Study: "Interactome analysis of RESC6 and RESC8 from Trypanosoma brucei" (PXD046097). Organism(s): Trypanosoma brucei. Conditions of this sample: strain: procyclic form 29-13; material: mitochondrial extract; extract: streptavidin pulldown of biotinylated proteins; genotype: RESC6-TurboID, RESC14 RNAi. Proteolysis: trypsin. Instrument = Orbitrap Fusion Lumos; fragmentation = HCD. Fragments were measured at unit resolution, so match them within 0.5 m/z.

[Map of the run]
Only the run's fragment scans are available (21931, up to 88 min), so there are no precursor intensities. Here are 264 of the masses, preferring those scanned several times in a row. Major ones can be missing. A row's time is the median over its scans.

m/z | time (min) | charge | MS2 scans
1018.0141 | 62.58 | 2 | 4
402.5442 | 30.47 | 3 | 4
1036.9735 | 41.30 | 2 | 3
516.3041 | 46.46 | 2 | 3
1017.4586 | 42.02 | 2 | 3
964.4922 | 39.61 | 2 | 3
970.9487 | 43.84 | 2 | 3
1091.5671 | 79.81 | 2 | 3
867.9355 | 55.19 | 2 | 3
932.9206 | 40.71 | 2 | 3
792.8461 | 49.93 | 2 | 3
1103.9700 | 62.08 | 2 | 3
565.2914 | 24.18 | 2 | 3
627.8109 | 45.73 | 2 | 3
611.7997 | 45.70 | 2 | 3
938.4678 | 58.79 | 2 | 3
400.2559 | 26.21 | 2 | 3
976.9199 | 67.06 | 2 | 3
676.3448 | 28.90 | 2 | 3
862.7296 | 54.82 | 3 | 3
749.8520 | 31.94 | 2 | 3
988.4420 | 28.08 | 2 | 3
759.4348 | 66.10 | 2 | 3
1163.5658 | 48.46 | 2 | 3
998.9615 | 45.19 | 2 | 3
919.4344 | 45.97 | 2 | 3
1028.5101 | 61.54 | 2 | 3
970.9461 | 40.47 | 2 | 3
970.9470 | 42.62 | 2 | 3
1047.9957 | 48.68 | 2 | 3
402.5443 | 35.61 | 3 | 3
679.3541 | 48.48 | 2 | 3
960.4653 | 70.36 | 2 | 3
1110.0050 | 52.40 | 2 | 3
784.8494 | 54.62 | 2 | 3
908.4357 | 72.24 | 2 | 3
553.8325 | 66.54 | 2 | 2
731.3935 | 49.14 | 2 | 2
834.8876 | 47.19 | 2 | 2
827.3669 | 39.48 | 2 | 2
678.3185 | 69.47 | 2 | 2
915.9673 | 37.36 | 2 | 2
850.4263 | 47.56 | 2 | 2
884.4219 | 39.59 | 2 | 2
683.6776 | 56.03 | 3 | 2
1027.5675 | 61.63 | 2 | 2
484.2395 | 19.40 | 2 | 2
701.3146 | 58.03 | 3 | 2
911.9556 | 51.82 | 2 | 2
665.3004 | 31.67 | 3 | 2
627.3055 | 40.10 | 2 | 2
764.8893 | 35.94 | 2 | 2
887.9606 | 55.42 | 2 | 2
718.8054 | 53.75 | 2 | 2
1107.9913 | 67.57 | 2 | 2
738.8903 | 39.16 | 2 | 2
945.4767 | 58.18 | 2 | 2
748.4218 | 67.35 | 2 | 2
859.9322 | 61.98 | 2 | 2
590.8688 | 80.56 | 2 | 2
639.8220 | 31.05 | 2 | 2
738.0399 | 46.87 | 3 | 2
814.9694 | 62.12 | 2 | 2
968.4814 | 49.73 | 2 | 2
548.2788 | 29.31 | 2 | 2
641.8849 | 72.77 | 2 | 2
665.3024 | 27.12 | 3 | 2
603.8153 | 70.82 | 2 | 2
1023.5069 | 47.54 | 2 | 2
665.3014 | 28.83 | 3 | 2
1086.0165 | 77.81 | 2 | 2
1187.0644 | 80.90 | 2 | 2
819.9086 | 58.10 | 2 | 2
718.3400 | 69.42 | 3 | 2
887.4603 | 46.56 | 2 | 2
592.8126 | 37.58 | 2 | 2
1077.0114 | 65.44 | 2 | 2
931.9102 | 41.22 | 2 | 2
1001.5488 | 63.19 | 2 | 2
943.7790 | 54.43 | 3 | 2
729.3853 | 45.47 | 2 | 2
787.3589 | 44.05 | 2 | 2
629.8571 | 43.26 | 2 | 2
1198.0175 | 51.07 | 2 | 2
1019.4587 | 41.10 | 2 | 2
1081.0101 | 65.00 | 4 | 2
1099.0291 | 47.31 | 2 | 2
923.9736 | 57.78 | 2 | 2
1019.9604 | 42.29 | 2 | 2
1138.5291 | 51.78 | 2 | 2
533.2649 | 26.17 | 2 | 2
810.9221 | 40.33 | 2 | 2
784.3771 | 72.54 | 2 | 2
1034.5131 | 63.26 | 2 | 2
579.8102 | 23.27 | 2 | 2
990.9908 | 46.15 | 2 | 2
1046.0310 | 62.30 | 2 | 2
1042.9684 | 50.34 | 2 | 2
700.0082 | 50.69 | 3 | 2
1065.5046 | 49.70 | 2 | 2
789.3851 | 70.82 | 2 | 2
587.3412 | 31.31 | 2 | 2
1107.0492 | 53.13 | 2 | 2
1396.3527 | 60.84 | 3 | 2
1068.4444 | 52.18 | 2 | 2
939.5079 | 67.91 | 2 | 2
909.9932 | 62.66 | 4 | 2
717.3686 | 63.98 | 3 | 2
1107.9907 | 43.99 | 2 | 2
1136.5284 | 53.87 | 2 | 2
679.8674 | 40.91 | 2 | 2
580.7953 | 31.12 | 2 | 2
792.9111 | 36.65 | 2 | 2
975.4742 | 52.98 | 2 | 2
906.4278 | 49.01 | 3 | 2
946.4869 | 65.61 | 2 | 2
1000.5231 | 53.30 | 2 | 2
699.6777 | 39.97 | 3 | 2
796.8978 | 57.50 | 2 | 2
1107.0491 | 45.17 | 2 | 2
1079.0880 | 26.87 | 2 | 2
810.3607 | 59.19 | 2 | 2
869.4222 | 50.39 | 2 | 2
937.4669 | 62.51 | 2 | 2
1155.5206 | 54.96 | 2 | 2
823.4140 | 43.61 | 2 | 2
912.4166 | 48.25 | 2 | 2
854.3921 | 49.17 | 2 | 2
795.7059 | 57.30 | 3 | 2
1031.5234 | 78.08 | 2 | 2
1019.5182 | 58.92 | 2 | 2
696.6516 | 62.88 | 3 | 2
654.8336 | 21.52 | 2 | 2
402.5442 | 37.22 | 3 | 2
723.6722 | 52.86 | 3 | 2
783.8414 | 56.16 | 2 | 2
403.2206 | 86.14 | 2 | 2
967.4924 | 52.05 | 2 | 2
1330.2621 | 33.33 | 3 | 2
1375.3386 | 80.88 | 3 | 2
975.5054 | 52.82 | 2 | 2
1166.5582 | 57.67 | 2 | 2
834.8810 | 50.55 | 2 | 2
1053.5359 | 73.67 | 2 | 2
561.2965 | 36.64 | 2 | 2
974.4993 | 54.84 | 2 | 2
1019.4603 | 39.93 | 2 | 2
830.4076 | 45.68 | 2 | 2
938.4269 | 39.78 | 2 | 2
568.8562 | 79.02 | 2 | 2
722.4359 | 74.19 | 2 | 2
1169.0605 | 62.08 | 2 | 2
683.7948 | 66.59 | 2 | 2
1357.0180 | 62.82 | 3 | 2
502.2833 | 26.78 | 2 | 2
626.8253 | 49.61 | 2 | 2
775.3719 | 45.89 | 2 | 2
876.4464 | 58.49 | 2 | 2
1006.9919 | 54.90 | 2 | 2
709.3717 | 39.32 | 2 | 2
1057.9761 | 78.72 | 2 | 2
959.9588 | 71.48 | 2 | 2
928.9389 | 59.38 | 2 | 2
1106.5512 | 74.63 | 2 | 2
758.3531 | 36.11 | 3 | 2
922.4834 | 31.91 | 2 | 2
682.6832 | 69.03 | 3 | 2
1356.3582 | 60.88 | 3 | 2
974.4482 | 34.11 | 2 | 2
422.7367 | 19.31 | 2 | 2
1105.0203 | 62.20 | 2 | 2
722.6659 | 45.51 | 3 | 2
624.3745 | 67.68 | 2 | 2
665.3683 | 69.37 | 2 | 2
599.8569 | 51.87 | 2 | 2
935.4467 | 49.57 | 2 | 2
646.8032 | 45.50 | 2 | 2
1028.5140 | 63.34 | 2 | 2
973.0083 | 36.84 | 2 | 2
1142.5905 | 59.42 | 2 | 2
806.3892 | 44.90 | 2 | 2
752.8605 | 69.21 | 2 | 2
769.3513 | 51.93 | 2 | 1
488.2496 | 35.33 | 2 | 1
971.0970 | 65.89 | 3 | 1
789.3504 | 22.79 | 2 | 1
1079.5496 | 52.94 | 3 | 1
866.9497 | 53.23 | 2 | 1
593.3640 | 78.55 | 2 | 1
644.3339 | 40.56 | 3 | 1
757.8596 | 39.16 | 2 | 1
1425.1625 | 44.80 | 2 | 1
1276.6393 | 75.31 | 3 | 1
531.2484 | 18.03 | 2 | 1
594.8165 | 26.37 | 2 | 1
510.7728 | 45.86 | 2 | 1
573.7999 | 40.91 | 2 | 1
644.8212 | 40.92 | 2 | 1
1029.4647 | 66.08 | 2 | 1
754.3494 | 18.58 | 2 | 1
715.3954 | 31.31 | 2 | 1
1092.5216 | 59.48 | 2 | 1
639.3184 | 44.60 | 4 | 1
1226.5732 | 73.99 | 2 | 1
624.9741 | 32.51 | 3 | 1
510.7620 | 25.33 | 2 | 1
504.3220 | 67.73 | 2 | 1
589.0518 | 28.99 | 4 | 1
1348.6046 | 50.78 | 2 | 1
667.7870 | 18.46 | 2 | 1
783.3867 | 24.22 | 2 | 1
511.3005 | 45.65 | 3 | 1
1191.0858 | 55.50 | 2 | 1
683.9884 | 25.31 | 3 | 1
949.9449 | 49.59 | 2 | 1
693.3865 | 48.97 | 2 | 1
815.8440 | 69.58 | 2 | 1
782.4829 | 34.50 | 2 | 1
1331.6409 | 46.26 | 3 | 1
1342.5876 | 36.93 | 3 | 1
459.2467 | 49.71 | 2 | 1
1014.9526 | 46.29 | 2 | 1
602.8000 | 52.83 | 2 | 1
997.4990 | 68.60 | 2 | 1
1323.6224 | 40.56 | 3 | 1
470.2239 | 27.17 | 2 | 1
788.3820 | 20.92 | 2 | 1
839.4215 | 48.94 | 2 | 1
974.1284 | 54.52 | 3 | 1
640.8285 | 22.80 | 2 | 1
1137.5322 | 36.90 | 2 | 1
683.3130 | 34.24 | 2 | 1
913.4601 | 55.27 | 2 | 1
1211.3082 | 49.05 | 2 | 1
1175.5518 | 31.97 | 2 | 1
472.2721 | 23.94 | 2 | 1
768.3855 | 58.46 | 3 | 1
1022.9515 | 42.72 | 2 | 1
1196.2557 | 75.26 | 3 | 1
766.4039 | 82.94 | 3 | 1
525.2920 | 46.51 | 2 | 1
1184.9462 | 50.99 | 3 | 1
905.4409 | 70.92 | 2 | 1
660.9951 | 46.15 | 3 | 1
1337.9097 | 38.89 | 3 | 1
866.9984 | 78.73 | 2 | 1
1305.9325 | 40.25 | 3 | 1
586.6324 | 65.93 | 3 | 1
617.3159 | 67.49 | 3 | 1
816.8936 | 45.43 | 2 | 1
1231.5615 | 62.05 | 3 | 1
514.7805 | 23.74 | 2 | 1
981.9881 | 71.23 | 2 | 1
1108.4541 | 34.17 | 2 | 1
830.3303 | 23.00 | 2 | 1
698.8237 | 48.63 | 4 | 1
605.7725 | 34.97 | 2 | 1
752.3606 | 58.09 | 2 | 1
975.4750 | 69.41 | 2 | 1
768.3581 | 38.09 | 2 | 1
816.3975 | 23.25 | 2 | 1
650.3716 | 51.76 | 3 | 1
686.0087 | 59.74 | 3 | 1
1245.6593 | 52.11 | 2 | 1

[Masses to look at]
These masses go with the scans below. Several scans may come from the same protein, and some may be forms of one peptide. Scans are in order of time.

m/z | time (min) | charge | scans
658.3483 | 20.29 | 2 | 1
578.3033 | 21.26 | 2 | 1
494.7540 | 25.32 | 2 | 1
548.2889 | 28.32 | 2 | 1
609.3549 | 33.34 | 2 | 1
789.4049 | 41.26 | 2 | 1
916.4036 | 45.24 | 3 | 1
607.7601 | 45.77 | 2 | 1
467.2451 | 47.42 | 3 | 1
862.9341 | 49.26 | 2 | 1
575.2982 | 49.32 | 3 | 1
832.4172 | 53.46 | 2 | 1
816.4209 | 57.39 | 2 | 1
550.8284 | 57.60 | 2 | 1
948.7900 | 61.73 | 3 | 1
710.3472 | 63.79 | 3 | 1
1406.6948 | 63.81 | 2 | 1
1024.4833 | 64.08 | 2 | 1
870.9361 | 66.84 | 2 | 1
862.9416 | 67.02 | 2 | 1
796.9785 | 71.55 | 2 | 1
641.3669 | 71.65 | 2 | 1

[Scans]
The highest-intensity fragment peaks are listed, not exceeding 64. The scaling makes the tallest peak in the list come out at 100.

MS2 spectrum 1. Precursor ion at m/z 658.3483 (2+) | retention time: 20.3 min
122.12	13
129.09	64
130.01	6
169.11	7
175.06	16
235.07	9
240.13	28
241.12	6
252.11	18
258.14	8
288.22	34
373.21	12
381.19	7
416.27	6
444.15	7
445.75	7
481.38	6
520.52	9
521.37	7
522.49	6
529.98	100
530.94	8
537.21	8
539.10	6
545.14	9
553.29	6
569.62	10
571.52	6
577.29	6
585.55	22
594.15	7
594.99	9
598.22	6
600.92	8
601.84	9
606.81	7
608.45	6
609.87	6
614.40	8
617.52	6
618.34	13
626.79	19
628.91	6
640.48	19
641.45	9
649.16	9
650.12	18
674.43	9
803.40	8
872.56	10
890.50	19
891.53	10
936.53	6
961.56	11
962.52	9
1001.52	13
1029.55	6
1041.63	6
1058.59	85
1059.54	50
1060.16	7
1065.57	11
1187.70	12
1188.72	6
Assignments: 175.06 is y1 | 416.27 is y3 | 674.43 is y5 | 803.40 is y6 | 890.50 is y7 | 445.75 is y7²⁺ | 961.56 is y8 | 481.38 is y8²⁺ | 1058.59 is y9 | 529.98 is y9²⁺ | 1187.70 is y10 | 258.14 is b2 | 1041.63 is y9-NH3 | 585.55 is y10-H2O²⁺ | 240.13 is b2-H2O | 614.40 is a6 | 891.53 is y7+i | 1059.54 is y9+i | 1188.72 is y10+i
Rank 1: KEPASEEELKR
Match probability: 0.99
Protein: PROP1-like PPR domain-containing protein (TB927.1.2990, Q4GYS4)

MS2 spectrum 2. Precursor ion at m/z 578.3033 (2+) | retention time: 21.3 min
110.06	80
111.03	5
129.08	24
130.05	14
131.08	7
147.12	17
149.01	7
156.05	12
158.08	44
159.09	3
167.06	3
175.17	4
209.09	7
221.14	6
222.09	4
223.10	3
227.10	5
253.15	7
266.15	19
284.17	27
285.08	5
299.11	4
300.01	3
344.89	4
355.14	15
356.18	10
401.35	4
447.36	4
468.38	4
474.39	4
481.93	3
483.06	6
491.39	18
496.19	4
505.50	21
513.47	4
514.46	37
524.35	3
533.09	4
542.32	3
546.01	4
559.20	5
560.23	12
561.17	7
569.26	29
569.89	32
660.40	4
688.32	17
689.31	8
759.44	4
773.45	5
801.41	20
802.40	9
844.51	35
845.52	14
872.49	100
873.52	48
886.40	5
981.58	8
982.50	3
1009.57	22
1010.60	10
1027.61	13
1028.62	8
Assignments: 147.12 is y1 | 284.17 is y2 | 355.14 is y3 | 468.38 is y4 | 886.40 is y7 | 559.20 is b4 | 688.32 is b5 | 801.41 is b6 | 872.49 is b7 | 1009.57 is b8 | 505.50 is b8²⁺ | 129.08 is y1-H2O | 266.15 is y2-H2O | 253.15 is b2-NH3 | 542.32 is b4-NH3 | 660.40 is a5 | 773.45 is a6 | 981.58 is a8 | 569.26 is precursor-H2O²⁺ | 110.06 is Imm-H | 689.31 is b5+i | 802.40 is b6+i | 873.52 is b7+i | 1010.60 is b8+i
Rank 1: LRC[Carbamidomethyl]EELAHK
Match probability: 0.99
Protein: PROP1-like PPR domain-containing protein (TB927.1.2990, Q4GYS4)

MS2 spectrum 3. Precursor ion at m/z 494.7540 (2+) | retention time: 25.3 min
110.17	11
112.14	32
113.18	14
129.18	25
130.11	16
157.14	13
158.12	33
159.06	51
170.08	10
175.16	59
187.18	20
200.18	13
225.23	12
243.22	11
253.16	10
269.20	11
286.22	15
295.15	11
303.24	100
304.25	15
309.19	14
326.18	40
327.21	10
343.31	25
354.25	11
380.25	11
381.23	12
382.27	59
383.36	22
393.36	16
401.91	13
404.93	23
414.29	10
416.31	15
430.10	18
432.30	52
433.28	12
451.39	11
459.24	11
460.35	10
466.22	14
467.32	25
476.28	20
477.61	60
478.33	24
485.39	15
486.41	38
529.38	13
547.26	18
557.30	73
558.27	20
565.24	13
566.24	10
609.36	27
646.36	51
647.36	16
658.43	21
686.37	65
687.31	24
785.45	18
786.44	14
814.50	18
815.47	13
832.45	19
Assignments: 175.16 is y1 | 303.24 is y2 | 432.30 is y3 | 547.26 is y4 | 646.36 is y5 | 401.91 is y6²⁺ | 343.31 is b2 | 557.30 is b4 | 686.37 is b5 | 814.50 is b6 | 157.14 is y1-H2O | 158.12 is y1-NH3 | 286.22 is y2-NH3 | 785.45 is y6-NH3 | 326.18 is b2-NH3 | 414.29 is a3 or y3-H2O | 433.28 is y3+i | 558.27 is b4+i | 647.36 is y5+i | 687.31 is b5+i
Rank 1: WRVDEQR
Match probability: 0.99
Protein: PROP1-like PPR domain-containing protein (TB927.1.2990, Q4GYS4)

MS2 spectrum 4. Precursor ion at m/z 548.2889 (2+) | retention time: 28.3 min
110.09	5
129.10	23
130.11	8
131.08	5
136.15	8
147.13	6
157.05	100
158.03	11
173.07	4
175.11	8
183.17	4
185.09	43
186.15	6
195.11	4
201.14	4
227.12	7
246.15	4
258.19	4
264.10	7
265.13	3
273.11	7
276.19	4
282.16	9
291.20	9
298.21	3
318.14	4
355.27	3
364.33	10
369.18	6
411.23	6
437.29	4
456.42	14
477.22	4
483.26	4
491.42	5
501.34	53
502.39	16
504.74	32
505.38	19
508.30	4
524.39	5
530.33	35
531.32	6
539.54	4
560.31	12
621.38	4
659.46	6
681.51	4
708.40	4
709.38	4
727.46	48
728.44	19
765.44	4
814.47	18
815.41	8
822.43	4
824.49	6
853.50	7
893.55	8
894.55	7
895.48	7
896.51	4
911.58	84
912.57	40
Assignments: 147.13 is y1 | 291.20 is y3 | 501.34 is y5 | 727.46 is y7 | 364.33 is y7²⁺ | 814.47 is y8 | 911.58 is y9 | 456.42 is y9²⁺ | 504.74 is y10²⁺ | 185.09 is b2 | 282.16 is b3 | 369.18 is b4 | 129.10 is y1-H2O | 273.11 is y3-H2O | 483.26 is y5-H2O | 893.55 is y9-H2O | 264.10 is b3-H2O | 157.05 is a2 | 502.39 is y5+i | 728.44 is y7+i | 815.41 is y8+i | 912.57 is y9+i
Rank 1: SPPSPEPLSGK
Match probability: 0.99
Protein: PROP1-like PPR domain-containing protein (TB927.1.2990, Q4GYS4)

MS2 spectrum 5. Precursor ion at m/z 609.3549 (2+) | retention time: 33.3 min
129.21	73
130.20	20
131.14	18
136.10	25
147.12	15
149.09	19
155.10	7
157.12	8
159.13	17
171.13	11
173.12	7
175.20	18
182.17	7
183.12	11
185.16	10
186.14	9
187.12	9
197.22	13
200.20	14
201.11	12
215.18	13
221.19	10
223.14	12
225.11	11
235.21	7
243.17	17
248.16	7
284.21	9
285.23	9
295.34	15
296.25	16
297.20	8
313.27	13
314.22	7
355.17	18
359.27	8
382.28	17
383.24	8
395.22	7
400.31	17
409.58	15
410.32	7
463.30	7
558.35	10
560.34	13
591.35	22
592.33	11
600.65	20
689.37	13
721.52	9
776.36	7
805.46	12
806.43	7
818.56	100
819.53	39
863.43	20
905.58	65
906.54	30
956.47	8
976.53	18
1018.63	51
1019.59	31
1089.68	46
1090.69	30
Assignments: 175.20 is y1 | 359.27 is y3 | 558.35 is y5 | 721.52 is y6 | 818.56 is y7 | 905.58 is y8 | 1018.63 is y9 | 1089.68 is y10 | 200.20 is b2 | 313.27 is b3 | 400.31 is b4 | 157.12 is y1-H2O | 182.17 is b2-H2O | 183.12 is b2-NH3 | 295.34 is b3-H2O | 296.25 is b3-NH3 | 382.28 is b4-H2O | 285.23 is a3 | 600.65 is precursor-H2O²⁺ | 136.10 is Imm-Y | 819.53 is y7+i | 906.54 is y8+i | 1019.59 is y9+i | 1090.69 is y10+i
Rank 1: KALSPYAQALR
Match probability: 0.99
Protein: PROP1-like PPR domain-containing protein (TB927.1.2990, Q4GYS4)

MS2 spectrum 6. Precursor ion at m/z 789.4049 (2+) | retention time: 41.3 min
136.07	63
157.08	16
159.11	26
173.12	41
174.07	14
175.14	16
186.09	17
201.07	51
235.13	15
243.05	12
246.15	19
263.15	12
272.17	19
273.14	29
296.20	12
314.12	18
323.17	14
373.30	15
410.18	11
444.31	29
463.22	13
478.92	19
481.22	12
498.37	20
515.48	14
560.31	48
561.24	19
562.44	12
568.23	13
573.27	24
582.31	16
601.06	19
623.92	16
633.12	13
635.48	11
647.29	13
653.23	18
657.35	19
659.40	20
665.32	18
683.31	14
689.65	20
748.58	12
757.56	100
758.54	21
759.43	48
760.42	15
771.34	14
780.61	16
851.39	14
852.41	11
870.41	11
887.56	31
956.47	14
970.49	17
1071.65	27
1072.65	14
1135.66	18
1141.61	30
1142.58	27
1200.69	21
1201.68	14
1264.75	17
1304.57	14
Assignments: 175.14 is y1 | 272.17 is y2 | 373.30 is y3 | 444.31 is y4 | 573.27 is y5 | 759.43 is y6 | 887.56 is y7 | 1135.66 is y9 | 1264.75 is y10 | 633.12 is y10²⁺ | 689.65 is y11²⁺ | 201.07 is b2 | 314.12 is b3 | 157.08 is y1-H2O | 296.20 is b3-H2O | 173.12 is a2 | 780.61 is precursor-H2O²⁺ | 159.11 is Imm-W | 760.42 is y6+i
Rank 1: SLLETM[Oxidation]KWEATPR
Match probability: 0.99
Protein: Cytochrome c oxidase subunit V, putative (Tb09.160.1820, Q38FK9)

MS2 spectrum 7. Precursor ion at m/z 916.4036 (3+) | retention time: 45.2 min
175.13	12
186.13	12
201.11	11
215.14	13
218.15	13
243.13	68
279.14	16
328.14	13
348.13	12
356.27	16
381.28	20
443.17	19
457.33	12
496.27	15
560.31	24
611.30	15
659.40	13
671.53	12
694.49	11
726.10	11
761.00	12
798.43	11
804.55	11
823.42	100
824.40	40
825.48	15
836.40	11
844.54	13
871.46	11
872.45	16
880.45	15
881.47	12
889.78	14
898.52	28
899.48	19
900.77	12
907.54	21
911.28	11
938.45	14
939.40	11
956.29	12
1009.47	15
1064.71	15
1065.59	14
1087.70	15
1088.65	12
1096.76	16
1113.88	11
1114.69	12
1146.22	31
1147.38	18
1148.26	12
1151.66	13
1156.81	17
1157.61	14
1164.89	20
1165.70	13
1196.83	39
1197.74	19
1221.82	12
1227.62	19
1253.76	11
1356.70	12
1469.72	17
Assignments: 218.15 is y2 | 381.28 is y3 | 496.27 is y4 | 611.30 is y5 | 823.42 is y7 | 938.45 is y8 | 1009.47 is y9 | 1227.62 is y11 | 1356.70 is y12 | 1469.72 is y13 | 872.45 is y15²⁺ | 1096.76 is y19²⁺ | 1146.22 is y20²⁺ | 1196.83 is y21²⁺ | 243.13 is b3 | 356.27 is b4 | 457.33 is b5 | 761.00 is b14²⁺ | 1087.70 is y19-H2O²⁺ | 215.14 is a3 | 824.40 is y7+i
Rank 1: GGQLTVEM[Oxidation]DGHHLEAFADPDDDYAK
Match probability: 0.99
Protein: Cytochrome c oxidase subunit V, putative (Tb09.160.1820, Q38FK9)

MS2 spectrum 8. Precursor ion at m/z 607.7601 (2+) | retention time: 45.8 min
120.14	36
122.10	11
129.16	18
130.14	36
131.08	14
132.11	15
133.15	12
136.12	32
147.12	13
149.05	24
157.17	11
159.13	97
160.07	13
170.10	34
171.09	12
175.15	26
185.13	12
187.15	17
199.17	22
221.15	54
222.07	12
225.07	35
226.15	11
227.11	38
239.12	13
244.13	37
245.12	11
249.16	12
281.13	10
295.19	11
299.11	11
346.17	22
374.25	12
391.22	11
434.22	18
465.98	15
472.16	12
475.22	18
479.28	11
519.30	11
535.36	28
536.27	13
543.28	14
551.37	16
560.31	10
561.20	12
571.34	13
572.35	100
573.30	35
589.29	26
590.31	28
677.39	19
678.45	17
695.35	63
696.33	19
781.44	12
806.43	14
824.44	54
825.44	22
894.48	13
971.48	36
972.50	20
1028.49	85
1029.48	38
Assignments: 175.15 is y1 | 434.22 is y3 | 535.36 is y4 | 695.35 is y5 | 824.44 is y6 | 971.48 is y7 | 1028.49 is y8 | 244.13 is b2 | 391.22 is b3 | 781.44 is b6 | 157.17 is y1-H2O | 677.39 is y5-H2O | 806.43 is y6-H2O | 120.14 is Imm-F | 536.27 is y4+i | 696.33 is y5+i | 825.44 is y6+i | 972.50 is y7+i | 1029.48 is y8+i
Rank 1: WGFEC[Carbamidomethyl]TC[Carbamidomethyl]VR
Match probability: 0.99
Protein: SET domain-containing protein (Tb03.27F10.740, Q57WV8)

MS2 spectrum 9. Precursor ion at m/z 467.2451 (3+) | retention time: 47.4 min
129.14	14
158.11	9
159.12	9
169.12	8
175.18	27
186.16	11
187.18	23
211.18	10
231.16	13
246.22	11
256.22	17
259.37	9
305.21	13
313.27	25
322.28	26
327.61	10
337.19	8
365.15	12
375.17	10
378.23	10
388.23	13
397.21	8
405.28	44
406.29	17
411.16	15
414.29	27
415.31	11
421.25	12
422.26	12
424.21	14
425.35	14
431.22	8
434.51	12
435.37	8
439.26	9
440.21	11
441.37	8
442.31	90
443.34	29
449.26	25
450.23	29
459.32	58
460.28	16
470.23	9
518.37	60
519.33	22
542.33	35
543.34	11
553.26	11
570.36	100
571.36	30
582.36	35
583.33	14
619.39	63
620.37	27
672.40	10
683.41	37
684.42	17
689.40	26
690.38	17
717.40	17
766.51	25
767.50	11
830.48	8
Assignments: 175.18 is y1 | 322.28 is y2 | 582.36 is y4 | 683.41 is y5 | 830.48 is y6 | 256.22 is b2 | 313.27 is b3 | 442.31 is b4 | 570.36 is b5 | 717.40 is b6 | 158.11 is y1-NH3 | 305.21 is y2-NH3 | 414.29 is a4 | 443.34 is b4+i | 571.36 is b5+i | 583.33 is y4+i | 684.42 is y5+i
Rank 1: RVGEQFTLM[Oxidation]FR
Match probability: 0.98
Protein: Tubulin beta chain (TB927.1.2330, Q4GYY6)

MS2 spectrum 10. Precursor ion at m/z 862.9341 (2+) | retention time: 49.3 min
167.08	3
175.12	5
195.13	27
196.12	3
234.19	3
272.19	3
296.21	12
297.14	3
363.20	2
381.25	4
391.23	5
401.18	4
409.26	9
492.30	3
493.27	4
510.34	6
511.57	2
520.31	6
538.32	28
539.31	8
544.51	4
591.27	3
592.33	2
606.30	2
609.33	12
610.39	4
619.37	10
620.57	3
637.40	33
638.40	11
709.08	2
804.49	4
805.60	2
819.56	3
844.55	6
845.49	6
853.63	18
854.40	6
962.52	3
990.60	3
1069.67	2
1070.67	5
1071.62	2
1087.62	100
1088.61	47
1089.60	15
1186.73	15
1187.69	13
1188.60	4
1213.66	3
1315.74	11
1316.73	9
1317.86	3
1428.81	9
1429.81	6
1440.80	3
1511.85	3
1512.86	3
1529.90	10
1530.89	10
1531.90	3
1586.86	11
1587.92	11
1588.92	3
Assignments: 175.12 is y1 | 493.27 is y4 | 606.30 is y5 | 804.49 is y7 | 990.60 is y9 | 1087.62 is y10 | 544.51 is y10²⁺ | 1186.73 is y11 | 1315.74 is y12 | 1428.81 is y13 | 1529.90 is y14 | 1586.86 is y15 | 195.13 is b2 | 296.21 is b3 | 409.26 is b4 | 538.32 is b5 | 637.40 is b6 | 844.55 is y8-NH3 | 1069.67 is y10-H2O | 1070.67 is y10-NH3 | 1511.85 is y14-H2O | 391.23 is b4-H2O | 520.31 is b5-H2O | 619.37 is b6-H2O | 1213.66 is b12-H2O | 167.08 is a2 | 381.25 is a4 | 510.34 is a5 | 609.33 is a6 | 853.63 is precursor-H2O²⁺ | 539.31 is b5+i | 638.40 is b6+i | 1071.62 is y10-NH3+i | 1088.61 is y10+i | 1187.69 is y11+i | 1316.73 is y12+i | 1429.81 is y13+i | 1530.89 is y14+i | 1587.92 is y15+i
Rank 1: HGTLEVPEGPTLNFGR as its M+1 isotope
Match probability: 0.80
Protein: PROP1-like PPR domain-containing protein (TB927.1.2990, Q4GYS4), if the peptide is right

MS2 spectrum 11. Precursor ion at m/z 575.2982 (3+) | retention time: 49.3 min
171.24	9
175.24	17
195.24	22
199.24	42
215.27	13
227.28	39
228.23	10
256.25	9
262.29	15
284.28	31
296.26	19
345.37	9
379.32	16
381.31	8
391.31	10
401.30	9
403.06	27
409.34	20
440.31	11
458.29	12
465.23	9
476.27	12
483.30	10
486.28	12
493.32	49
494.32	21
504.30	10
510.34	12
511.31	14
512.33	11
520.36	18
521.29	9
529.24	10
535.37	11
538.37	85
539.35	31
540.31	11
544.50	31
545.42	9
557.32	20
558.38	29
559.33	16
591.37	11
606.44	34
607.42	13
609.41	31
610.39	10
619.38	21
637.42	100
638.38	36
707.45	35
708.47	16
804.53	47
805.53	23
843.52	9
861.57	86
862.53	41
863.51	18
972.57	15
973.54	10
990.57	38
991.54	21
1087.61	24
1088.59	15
Assignments: 175.24 is y1 | 379.32 is y3 | 493.32 is y4 | 606.44 is y5 | 707.45 is y6 | 804.53 is y7 | 861.57 is y8 | 990.57 is y9 | 1087.61 is y10 | 544.50 is y10²⁺ | 195.24 is b2 | 296.26 is b3 | 409.34 is b4 | 538.37 is b5 | 637.42 is b6 | 476.27 is y4-NH3 | 843.52 is y8-H2O | 972.57 is y9-H2O | 391.31 is b4-H2O | 520.36 is b5-H2O | 619.38 is b6-H2O | 381.31 is a4 | 510.34 is a5 | 609.41 is a6 | 494.32 is y4+i | 539.35 is b5+i | 607.42 is y5+i | 638.38 is b6+i | 708.47 is y6+i | 805.53 is y7+i | 862.53 is y8+i | 973.54 is y9-H2O+i | 991.54 is y9+i | 1088.59 is y10+i
Rank 1: HGTLEVPEGPTLNFGR
Match probability: 0.99
Protein: PROP1-like PPR domain-containing protein (TB927.1.2990, Q4GYS4)

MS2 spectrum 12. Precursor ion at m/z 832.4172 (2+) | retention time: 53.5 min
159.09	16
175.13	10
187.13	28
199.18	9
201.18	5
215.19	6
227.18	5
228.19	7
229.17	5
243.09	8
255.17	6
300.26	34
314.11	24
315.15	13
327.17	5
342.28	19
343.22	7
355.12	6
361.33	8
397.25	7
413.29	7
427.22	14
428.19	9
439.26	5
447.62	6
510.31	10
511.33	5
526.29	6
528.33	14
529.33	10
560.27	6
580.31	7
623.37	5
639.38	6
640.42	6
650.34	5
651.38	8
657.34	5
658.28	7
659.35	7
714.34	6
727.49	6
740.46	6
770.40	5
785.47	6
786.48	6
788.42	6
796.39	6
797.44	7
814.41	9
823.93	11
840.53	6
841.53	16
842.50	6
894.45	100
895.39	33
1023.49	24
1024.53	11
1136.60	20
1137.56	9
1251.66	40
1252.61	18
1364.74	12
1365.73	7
Assignments: 175.13 is y1 | 361.33 is y3 | 639.38 is y5 | 740.46 is y6 | 797.44 is y7 | 894.45 is y8 | 1023.49 is y9 | 1136.60 is y10 | 1251.66 is y11 | 1364.74 is y12 | 187.13 is b2 | 300.26 is b3 | 413.29 is b4 | 528.33 is b5 | 770.40 is b7 | 510.31 is b5-H2O | 623.37 is b6-H2O | 159.09 is a2 | 895.39 is y8+i | 1024.53 is y9+i | 1137.56 is y10+i | 1252.61 is y11+i | 1365.73 is y12+i
Rank 1: SVLIDLEPGTM[Dioxidation]DSVR
Match probability: 0.85
Protein: Tubulin beta chain (TB927.1.2330, Q4GYY6)

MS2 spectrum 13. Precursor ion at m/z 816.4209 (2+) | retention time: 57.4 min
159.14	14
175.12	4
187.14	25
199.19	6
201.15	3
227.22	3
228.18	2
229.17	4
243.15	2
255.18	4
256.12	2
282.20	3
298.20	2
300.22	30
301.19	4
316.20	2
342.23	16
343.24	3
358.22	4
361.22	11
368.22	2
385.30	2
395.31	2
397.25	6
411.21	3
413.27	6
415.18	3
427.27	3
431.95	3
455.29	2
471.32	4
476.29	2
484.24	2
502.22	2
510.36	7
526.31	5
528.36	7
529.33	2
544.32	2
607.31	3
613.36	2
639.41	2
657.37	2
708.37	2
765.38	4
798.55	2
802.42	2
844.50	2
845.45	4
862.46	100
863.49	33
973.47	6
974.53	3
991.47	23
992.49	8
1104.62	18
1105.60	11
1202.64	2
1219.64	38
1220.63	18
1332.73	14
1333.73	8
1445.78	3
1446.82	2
Relative to scan 12, this peptide measures about 31.99 Da lighter. Shared peaks include that scan's b2, b3, b4, b5, y1 and y3. Shifted by that mass: scan 12's y5 to 607.31, y6 to 708.37, y7 to 765.38, y8 to 862.46, y9 to 991.47.
Assignments: 175.12 is y1 | 361.22 is y3 | 476.29 is y4 | 607.31 is y5 | 708.37 is y6 | 765.38 is y7 | 862.46 is y8 | 431.95 is y8²⁺ | 991.47 is y9 | 1104.62 is y10 | 1219.64 is y11 | 1332.73 is y12 | 1445.78 is y13 | 187.14 is b2 | 300.22 is b3 | 413.27 is b4 | 528.36 is b5 | 844.50 is y8-H2O | 845.45 is y8-NH3 | 973.47 is y9-H2O | 282.20 is b3-H2O | 395.31 is b4-H2O | 510.36 is b5-H2O | 159.14 is a2 | 385.30 is a4 | 529.33 is b5+i | 863.49 is y8+i | 992.49 is y9+i | 1105.60 is y10+i | 1220.63 is y11+i | 1333.73 is y12+i | 1446.82 is y13+i
Rank 1: SVLIDLEPGTMDSVR
Match probability: 0.99
Protein: Tubulin beta chain (TB927.1.2330, Q4GYY6)

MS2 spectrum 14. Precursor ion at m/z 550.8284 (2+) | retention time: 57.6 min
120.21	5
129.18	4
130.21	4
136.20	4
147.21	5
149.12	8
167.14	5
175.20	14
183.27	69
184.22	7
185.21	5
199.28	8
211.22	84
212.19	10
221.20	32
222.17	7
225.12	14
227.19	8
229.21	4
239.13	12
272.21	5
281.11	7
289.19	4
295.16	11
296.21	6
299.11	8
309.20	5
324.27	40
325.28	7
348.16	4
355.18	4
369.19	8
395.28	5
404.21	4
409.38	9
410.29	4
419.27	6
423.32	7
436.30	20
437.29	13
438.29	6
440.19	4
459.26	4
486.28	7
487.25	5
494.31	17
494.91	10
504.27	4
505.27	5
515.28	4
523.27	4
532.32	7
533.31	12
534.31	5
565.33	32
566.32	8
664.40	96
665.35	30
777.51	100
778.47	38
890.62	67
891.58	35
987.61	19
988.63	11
Assignments: 175.20 is y1 | 289.19 is y2 | 436.30 is y3 | 565.33 is y4 | 664.40 is y5 | 777.51 is y6 | 890.62 is y7 | 987.61 is y8 | 494.31 is y8²⁺ | 211.22 is b2 | 324.27 is b3 | 272.21 is y2-NH3 | 183.27 is a2 | 409.38 is a4 | 120.21 is Imm-F | 566.32 is y4+i | 665.35 is y5+i | 778.47 is y6+i | 891.58 is y7+i | 988.63 is y8+i
Rank 1: LPLIVEFNR
Match probability: 0.99
Protein: SET domain-containing protein (Tb03.27F10.740, Q57WV8)

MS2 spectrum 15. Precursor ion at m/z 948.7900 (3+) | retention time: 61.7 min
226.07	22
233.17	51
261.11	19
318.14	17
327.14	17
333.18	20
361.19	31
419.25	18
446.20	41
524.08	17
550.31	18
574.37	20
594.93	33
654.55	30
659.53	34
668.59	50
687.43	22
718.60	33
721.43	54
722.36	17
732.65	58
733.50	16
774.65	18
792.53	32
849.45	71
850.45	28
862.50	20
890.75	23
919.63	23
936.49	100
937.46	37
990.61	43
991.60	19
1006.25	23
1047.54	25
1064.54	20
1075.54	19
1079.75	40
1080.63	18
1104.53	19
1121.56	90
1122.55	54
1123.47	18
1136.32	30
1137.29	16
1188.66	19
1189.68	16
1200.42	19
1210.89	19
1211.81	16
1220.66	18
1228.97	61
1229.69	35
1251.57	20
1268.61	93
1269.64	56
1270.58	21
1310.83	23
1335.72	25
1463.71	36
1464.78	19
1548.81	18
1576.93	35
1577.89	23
Assignments: 550.31 is y4 | 721.43 is y6 | 361.19 is y6²⁺ | 792.53 is y7 | 849.45 is y8 | 936.49 is y9 | 1064.54 is y10 | 1121.56 is y11 | 1268.61 is y12 | 1006.25 is y18²⁺ | 1079.75 is y19²⁺ | 1136.32 is y20²⁺ | 1200.42 is y21²⁺ | 1228.97 is y22²⁺ | 226.07 is b3 | 446.20 is b5 | 574.37 is b6 | 687.43 is b7 | 990.61 is b9 | 1463.71 is b13 | 732.65 is b13²⁺ | 1576.93 is b14 | 862.50 is b15²⁺ | 419.25 is y3-NH3 | 1047.54 is y10-NH3 | 1104.53 is y11-NH3 | 1251.57 is y12-NH3 | 722.36 is y6+i | 850.45 is y8+i | 937.46 is y9+i | 991.60 is b9+i | 1122.55 is y11+i | 1269.64 is y12+i | 1464.78 is b13+i | 1577.89 is b14+i
Rank 1: AGPYGQIFRPDNFIFGQSGAGNNW[Dioxidation]AK
Match probability: 0.80
Protein: Tubulin beta chain (TB927.1.2330, Q4GYY6), if the peptide is right

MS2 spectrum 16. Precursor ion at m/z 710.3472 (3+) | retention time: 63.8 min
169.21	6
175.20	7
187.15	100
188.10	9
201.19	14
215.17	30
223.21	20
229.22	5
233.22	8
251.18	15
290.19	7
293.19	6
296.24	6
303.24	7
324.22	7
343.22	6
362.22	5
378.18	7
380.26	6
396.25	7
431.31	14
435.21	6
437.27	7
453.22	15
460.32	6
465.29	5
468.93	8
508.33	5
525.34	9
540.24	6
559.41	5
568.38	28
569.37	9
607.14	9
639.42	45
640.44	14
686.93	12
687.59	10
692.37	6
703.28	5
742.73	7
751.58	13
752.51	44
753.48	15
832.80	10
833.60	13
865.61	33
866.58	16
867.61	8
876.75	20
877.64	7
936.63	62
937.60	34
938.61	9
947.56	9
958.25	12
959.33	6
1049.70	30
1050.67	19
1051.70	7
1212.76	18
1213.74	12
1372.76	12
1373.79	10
Assignments: 175.20 is y1 | 303.24 is y2 | 431.31 is y3 | 568.38 is y4 | 639.42 is y5 | 752.51 is y6 | 865.61 is y7 | 936.63 is y8 | 468.93 is y8²⁺ | 1049.70 is y9 | 525.34 is y9²⁺ | 1212.76 is y10 | 607.14 is y10²⁺ | 1372.76 is y11 | 686.93 is y11²⁺ | 751.58 is y12²⁺ | 832.80 is y13²⁺ | 876.75 is y14²⁺ | 958.25 is y15²⁺ | 215.17 is b2 | 378.18 is b3 | 465.29 is b4 | 233.22 is b4²⁺ | 187.15 is a2 | 437.27 is a4 | 569.37 is y4+i | 640.44 is y5+i | 753.48 is y6+i | 866.58 is y7+i | 937.60 is y8+i | 1050.67 is y9+i | 1213.74 is y10+i | 1373.79 is y11+i
Rank 1: DVYSYEC[Carbamidomethyl]YIALLAHQQR
Match probability: 0.99
Protein: PROP1-like PPR domain-containing protein (TB927.1.2990, Q4GYS4)

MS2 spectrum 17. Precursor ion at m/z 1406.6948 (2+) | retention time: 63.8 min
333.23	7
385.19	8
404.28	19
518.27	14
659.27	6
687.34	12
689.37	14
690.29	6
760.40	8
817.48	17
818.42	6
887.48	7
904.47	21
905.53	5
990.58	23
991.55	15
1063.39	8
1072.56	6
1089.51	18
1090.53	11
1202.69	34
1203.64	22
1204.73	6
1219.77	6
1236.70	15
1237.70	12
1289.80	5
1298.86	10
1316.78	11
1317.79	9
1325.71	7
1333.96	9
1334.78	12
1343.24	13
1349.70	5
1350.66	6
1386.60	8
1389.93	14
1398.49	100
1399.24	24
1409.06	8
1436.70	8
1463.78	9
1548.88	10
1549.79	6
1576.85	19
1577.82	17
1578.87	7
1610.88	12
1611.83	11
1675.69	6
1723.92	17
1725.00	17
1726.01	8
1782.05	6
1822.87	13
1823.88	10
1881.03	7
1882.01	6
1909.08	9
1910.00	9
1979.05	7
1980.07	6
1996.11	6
Assignments: 404.28 is y3 | 518.27 is y4 | 689.37 is y6 | 760.40 is y7 | 904.47 is y9 | 1089.51 is y11 | 1236.70 is y12 | 1349.70 is y13 | 1610.88 is y15 | 1822.87 is y17 | 687.34 is b7 | 990.58 is b9 | 1202.69 is b11 | 1316.78 is b12 | 1463.78 is b13 | 1576.85 is b14 | 1723.92 is b15 | 1909.08 is b17 | 1996.11 is b18 | 887.48 is y9-NH3 | 1072.56 is y11-NH3 | 659.27 is a7 | 1548.88 is a14 | 1881.03 is a17 | 817.48 is y8 or b8-NH3 | 1333.96 is b25²⁺ or y24-H2O²⁺ | 690.29 is y6+i | 905.53 is y9+i | 991.55 is b9+i | 1090.53 is y11+i | 1203.64 is b11+i | 1237.70 is y12+i | 1317.79 is b12+i | 1577.82 is b14+i | 1611.83 is y15+i | 1725.00 is b15+i | 1823.88 is y17+i | 1910.00 is b17+i
Rank 1: AGPYGQIFRPDNFIFGQSGAGNNWAK
Match probability: 0.90
Protein: Tubulin beta chain (TB927.1.2330, Q4GYY6)

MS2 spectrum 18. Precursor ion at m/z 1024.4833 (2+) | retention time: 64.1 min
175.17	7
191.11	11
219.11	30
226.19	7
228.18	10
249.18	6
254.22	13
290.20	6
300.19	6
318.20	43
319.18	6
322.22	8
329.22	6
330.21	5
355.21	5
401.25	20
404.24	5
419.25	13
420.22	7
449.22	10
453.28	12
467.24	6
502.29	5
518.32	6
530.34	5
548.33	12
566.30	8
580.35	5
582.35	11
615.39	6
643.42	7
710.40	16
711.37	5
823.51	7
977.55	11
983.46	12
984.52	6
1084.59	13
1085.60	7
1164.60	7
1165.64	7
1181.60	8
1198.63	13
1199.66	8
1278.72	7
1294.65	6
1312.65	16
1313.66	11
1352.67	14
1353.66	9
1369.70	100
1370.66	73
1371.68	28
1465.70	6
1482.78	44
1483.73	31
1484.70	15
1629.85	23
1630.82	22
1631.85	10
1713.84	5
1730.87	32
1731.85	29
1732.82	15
Assignments: 175.17 is y1 | 322.22 is y2 | 453.28 is y3 | 582.35 is y4 | 710.40 is y5 | 823.51 is y6 | 983.46 is y7 | 1084.59 is y8 | 1198.63 is y9 | 1312.65 is y10 | 1369.70 is y11 | 1482.78 is y12 | 1629.85 is y13 | 1730.87 is y14 | 219.11 is b2 | 318.20 is b3 | 419.25 is b4 | 566.30 is b5 | 1181.60 is y9-NH3 | 1294.65 is y10-H2O | 1352.67 is y11-NH3 | 1465.70 is y12-NH3 | 1713.84 is y14-NH3 | 300.19 is b3-H2O | 401.25 is b4-H2O | 548.33 is b5-H2O | 191.11 is a2 | 290.20 is a3 | 711.37 is y5+i | 984.52 is y7+i | 1085.60 is y8+i | 1199.66 is y9+i | 1313.66 is y10+i | 1353.66 is y11-NH3+i | 1370.66 is y11+i | 1483.73 is y12+i | 1630.82 is y13+i | 1731.85 is y14+i
Rank 1: M[Oxidation]AVTFIGNNTC[Carbamidomethyl]IQEMFR
Match probability: 0.90
Protein: Tubulin beta chain (TB927.1.2330, Q4GYY6)

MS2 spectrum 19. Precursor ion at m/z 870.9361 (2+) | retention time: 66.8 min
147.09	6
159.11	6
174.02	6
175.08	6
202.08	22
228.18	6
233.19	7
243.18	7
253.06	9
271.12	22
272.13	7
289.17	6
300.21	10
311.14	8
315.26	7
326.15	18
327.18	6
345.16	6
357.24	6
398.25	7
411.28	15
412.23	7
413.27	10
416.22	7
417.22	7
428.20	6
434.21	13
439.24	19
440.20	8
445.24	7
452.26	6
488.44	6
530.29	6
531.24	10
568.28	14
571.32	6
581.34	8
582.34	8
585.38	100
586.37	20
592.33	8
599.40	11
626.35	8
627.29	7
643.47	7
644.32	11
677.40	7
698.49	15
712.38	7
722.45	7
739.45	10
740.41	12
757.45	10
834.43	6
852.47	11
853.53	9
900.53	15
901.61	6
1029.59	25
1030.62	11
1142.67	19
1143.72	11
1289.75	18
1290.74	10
Assignments: 147.09 is y1 | 488.44 is y4 | 585.38 is y5 | 698.49 is y6 | 900.53 is y7 | 1029.59 is y8 | 1142.67 is y9 | 1289.75 is y10 | 202.08 is b2 | 289.17 is b3 | 452.26 is b4 | 599.40 is b5 | 712.38 is b6 | 243.18 is y2-NH3 | 357.24 is y3-NH3 | 568.28 is y5-NH3 | 271.12 is b3-H2O | 434.21 is b4-H2O | 581.34 is b5-H2O | 582.34 is b5-NH3 | 174.02 is a2 | 571.32 is a5 | 586.37 is y5+i | 901.61 is y7+i | 1030.62 is y8+i | 1143.72 is y9+i | 1290.74 is y10+i
Rank 1: NSSYFIEW[Oxidation]IPNNIK
Match probability: 0.90
Protein: Tubulin beta chain (TB927.1.2330, Q4GYY6)

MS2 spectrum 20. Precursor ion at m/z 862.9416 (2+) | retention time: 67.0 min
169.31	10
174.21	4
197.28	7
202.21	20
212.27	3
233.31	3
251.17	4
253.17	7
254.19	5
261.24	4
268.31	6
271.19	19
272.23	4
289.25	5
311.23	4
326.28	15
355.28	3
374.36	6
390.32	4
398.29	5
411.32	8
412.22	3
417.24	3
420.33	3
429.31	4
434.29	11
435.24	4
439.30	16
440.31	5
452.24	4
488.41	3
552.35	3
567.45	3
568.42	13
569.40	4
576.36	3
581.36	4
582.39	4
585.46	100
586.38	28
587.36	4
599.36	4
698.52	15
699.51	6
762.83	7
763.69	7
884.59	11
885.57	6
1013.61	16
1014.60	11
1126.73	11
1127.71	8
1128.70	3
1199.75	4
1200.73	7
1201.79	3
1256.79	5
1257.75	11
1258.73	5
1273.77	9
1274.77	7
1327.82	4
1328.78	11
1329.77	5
Against scan 19, the neutral mass is about 15.99 Da lighter. Recurring here: that scan's b2, b3, b4, b5, y4, y5 and y6. Moved by the same mass: that scan's y7 to 884.59, y8 to 1013.61, y9 to 1126.73, y10 to 1273.77.
Assignments: 374.36 is y3 | 488.41 is y4 | 585.46 is y5 | 698.52 is y6 | 884.59 is y7 | 1013.61 is y8 | 1126.73 is y9 | 1273.77 is y10 | 202.21 is b2 | 289.25 is b3 | 452.24 is b4 | 599.36 is b5 | 567.45 is y5-H2O | 568.42 is y5-NH3 | 1256.79 is y10-NH3 | 271.19 is b3-H2O | 434.29 is b4-H2O | 581.36 is b5-H2O | 582.39 is b5-NH3 | 174.21 is a2 | 261.24 is a3 | 569.40 is y5-NH3+i | 586.38 is y5+i | 699.51 is y6+i | 885.57 is y7+i | 1014.60 is y8+i | 1127.71 is y9+i | 1274.77 is y10+i
Rank 1: NSSYFIEWIPNNIK
Match probability: 0.99
Protein: Tubulin beta chain (TB927.1.2330, Q4GYY6)

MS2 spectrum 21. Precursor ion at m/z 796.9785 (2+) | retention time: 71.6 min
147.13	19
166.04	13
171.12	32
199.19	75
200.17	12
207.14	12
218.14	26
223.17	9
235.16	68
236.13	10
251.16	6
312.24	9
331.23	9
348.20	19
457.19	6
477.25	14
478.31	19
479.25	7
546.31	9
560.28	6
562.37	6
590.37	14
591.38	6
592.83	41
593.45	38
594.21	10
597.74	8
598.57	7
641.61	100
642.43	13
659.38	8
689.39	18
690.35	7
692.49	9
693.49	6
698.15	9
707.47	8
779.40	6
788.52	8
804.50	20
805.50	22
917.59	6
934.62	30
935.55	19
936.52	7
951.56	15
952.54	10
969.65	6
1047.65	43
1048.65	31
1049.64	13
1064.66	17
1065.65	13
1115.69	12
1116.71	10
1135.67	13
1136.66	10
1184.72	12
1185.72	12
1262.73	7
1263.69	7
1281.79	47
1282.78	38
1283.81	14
Assignments: 147.13 is y1 | 218.14 is y2 | 331.23 is y3 | 478.31 is y4 | 593.45 is y5 | 692.49 is y6 | 805.50 is y7 | 934.62 is y8 | 1047.65 is y9 | 1184.72 is y10 | 592.83 is y10²⁺ | 1281.79 is y11 | 641.61 is y11²⁺ | 698.15 is y12²⁺ | 199.19 is b2 | 312.24 is b3 | 546.31 is b5 | 659.38 is b6 | 1115.69 is b10 | 1262.73 is b11 | 917.59 is y8-NH3 | 1263.69 is y11-H2O | 171.12 is a2 | 479.25 is y4+i | 935.55 is y8+i | 1048.65 is y9+i | 1116.71 is b10+i | 1282.78 is y11+i
Rank 1: VVIPHIELVDFLAK
Match probability: 0.99
Protein: Cytochrome c oxidase subunit V, putative (Tb09.160.1820, Q38FK9)

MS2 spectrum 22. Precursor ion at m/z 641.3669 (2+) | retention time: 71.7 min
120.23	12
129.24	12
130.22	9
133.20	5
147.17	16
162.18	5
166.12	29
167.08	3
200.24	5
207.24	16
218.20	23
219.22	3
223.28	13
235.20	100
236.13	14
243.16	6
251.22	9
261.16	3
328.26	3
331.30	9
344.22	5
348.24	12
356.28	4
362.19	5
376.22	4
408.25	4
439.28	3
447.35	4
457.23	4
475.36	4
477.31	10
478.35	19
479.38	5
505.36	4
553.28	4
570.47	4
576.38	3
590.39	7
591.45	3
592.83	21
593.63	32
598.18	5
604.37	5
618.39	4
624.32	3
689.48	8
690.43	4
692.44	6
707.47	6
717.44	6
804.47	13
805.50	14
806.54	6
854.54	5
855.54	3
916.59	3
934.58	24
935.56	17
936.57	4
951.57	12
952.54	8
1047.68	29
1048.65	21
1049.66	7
Against scan 21, this peptide measures about 311.22 Da lighter. Recurring here: that scan's y2, y3, y4, y6, y7, y8, y9 and y10²⁺. Shifted by that mass: scan 21's b5 to 235.20 (b2 here), b6 to 348.24 (b3 here), b10 to 804.47 (b7 here), b11 to 951.57 (b8 here).
Assignments: 147.17 is y1 | 218.20 is y2 | 331.30 is y3 | 478.35 is y4 | 692.44 is y6 | 805.50 is y7 | 934.58 is y8 | 1047.68 is y9 | 592.83 is y10²⁺ | 235.20 is b2 | 348.24 is b3 | 477.31 is b4 | 590.39 is b5 | 689.48 is b6 | 804.47 is b7 | 951.57 is b8 | 129.24 is y1-H2O | 200.24 is y2-H2O | 576.38 is y5-NH3 | 916.59 is y8-H2O | 207.24 is a2 | 120.23 is Imm-F | 479.38 is y4+i | 591.45 is b5+i | 690.43 is b6+i | 806.54 is y7+i | 935.56 is y8+i | 952.54 is b8+i | 1048.65 is y9+i
Rank 1: PHIELVDFLAK
Match probability: 0.99
Protein: Cytochrome c oxidase subunit V, putative (Tb09.160.1820, Q38FK9)

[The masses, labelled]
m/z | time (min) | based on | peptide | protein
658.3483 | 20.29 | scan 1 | KEPASEEELKR | PROP1-like PPR domain-containing protein (Q4GYS4)
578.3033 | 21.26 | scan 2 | LRC[Carbamidomethyl]EELAHK | PROP1-like PPR domain-containing protein (Q4GYS4)
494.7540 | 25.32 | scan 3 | WRVDEQR | PROP1-like PPR domain-containing protein (Q4GYS4)
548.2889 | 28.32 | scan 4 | SPPSPEPLSGK | PROP1-like PPR domain-containing protein (Q4GYS4)
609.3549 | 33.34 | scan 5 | KALSPYAQALR | PROP1-like PPR domain-containing protein (Q4GYS4)
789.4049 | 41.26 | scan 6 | SLLETM[Oxidation]KWEATPR | Cytochrome c oxidase subunit V, putative (Q38FK9)
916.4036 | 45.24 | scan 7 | GGQLTVEM[Oxidation]DGHHLEAFADPDDDYAK | Cytochrome c oxidase subunit V, putative (Q38FK9)
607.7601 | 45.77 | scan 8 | WGFEC[Carbamidomethyl]TC[Carbamidomethyl]VR | Tb03.27F10.740
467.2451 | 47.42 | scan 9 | RVGEQFTLM[Oxidation]FR | Tubulin beta chain (Q4GYY6)
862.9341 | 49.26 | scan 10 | HGTLEVPEGPTLNFGR as its M+1 isotope (uncertain) | PROP1-like PPR domain-containing protein (Q4GYS4), if the peptide is right
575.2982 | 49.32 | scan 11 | HGTLEVPEGPTLNFGR | PROP1-like PPR domain-containing protein (Q4GYS4)
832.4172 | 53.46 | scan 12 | SVLIDLEPGTM[Dioxidation]DSVR | Tubulin beta chain (Q4GYY6)
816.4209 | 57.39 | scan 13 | SVLIDLEPGTMDSVR | Tubulin beta chain (Q4GYY6)
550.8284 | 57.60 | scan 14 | LPLIVEFNR | Tb03.27F10.740
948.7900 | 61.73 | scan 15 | AGPYGQIFRPDNFIFGQSGAGNNW[Dioxidation]AK (uncertain) | Tubulin beta chain (Q4GYY6), if the peptide is right
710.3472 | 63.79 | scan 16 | DVYSYEC[Carbamidomethyl]YIALLAHQQR | PROP1-like PPR domain-containing protein (Q4GYS4)
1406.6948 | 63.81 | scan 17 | AGPYGQIFRPDNFIFGQSGAGNNWAK | Tubulin beta chain (Q4GYY6)
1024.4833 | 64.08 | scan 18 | M[Oxidation]AVTFIGNNTC[Carbamidomethyl]IQEMFR | Tubulin beta chain (Q4GYY6)
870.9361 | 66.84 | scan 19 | NSSYFIEW[Oxidation]IPNNIK | Tubulin beta chain (Q4GYY6)
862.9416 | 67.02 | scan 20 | NSSYFIEWIPNNIK | Tubulin beta chain (Q4GYY6)
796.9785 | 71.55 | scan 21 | VVIPHIELVDFLAK | Cytochrome c oxidase subunit V, putative (Q38FK9)
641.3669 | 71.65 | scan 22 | PHIELVDFLAK | Cytochrome c oxidase subunit V, putative (Q38FK9)

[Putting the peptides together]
- Scans 1, 2, 3, 4, 5, 11 and 16: 7 peptides of PROP1-like PPR domain-containing protein (TB927.1.2990, Q4GYS4). These scans cover residues 10-20, 105-115, 372-380, 532-548, 946-961 and 983-1000 of its 1024 residues. Scan 10 may belong here too.
- Scans 6, 7, 21 and 22: 4 peptides of Cytochrome c oxidase subunit V, putative (Tb09.160.1820, Q38FK9). These scans cover residues 105-156 of its 196 residues.
- Scans 8 and 14: 2 peptides of SET domain-containing protein (Tb03.27F10.740, Q57WV8). These scans cover residues 199-207 and 287-295 of its 334 residues.
- Scans 9, 12, 13, 17, 18, 19 and 20: 5 peptides of Tubulin beta chain (TB927.1.2330, Q4GYY6). These scans cover residues 63-103, 337-350 and 363-390 of its 442 residues. Scan 15 may belong here too.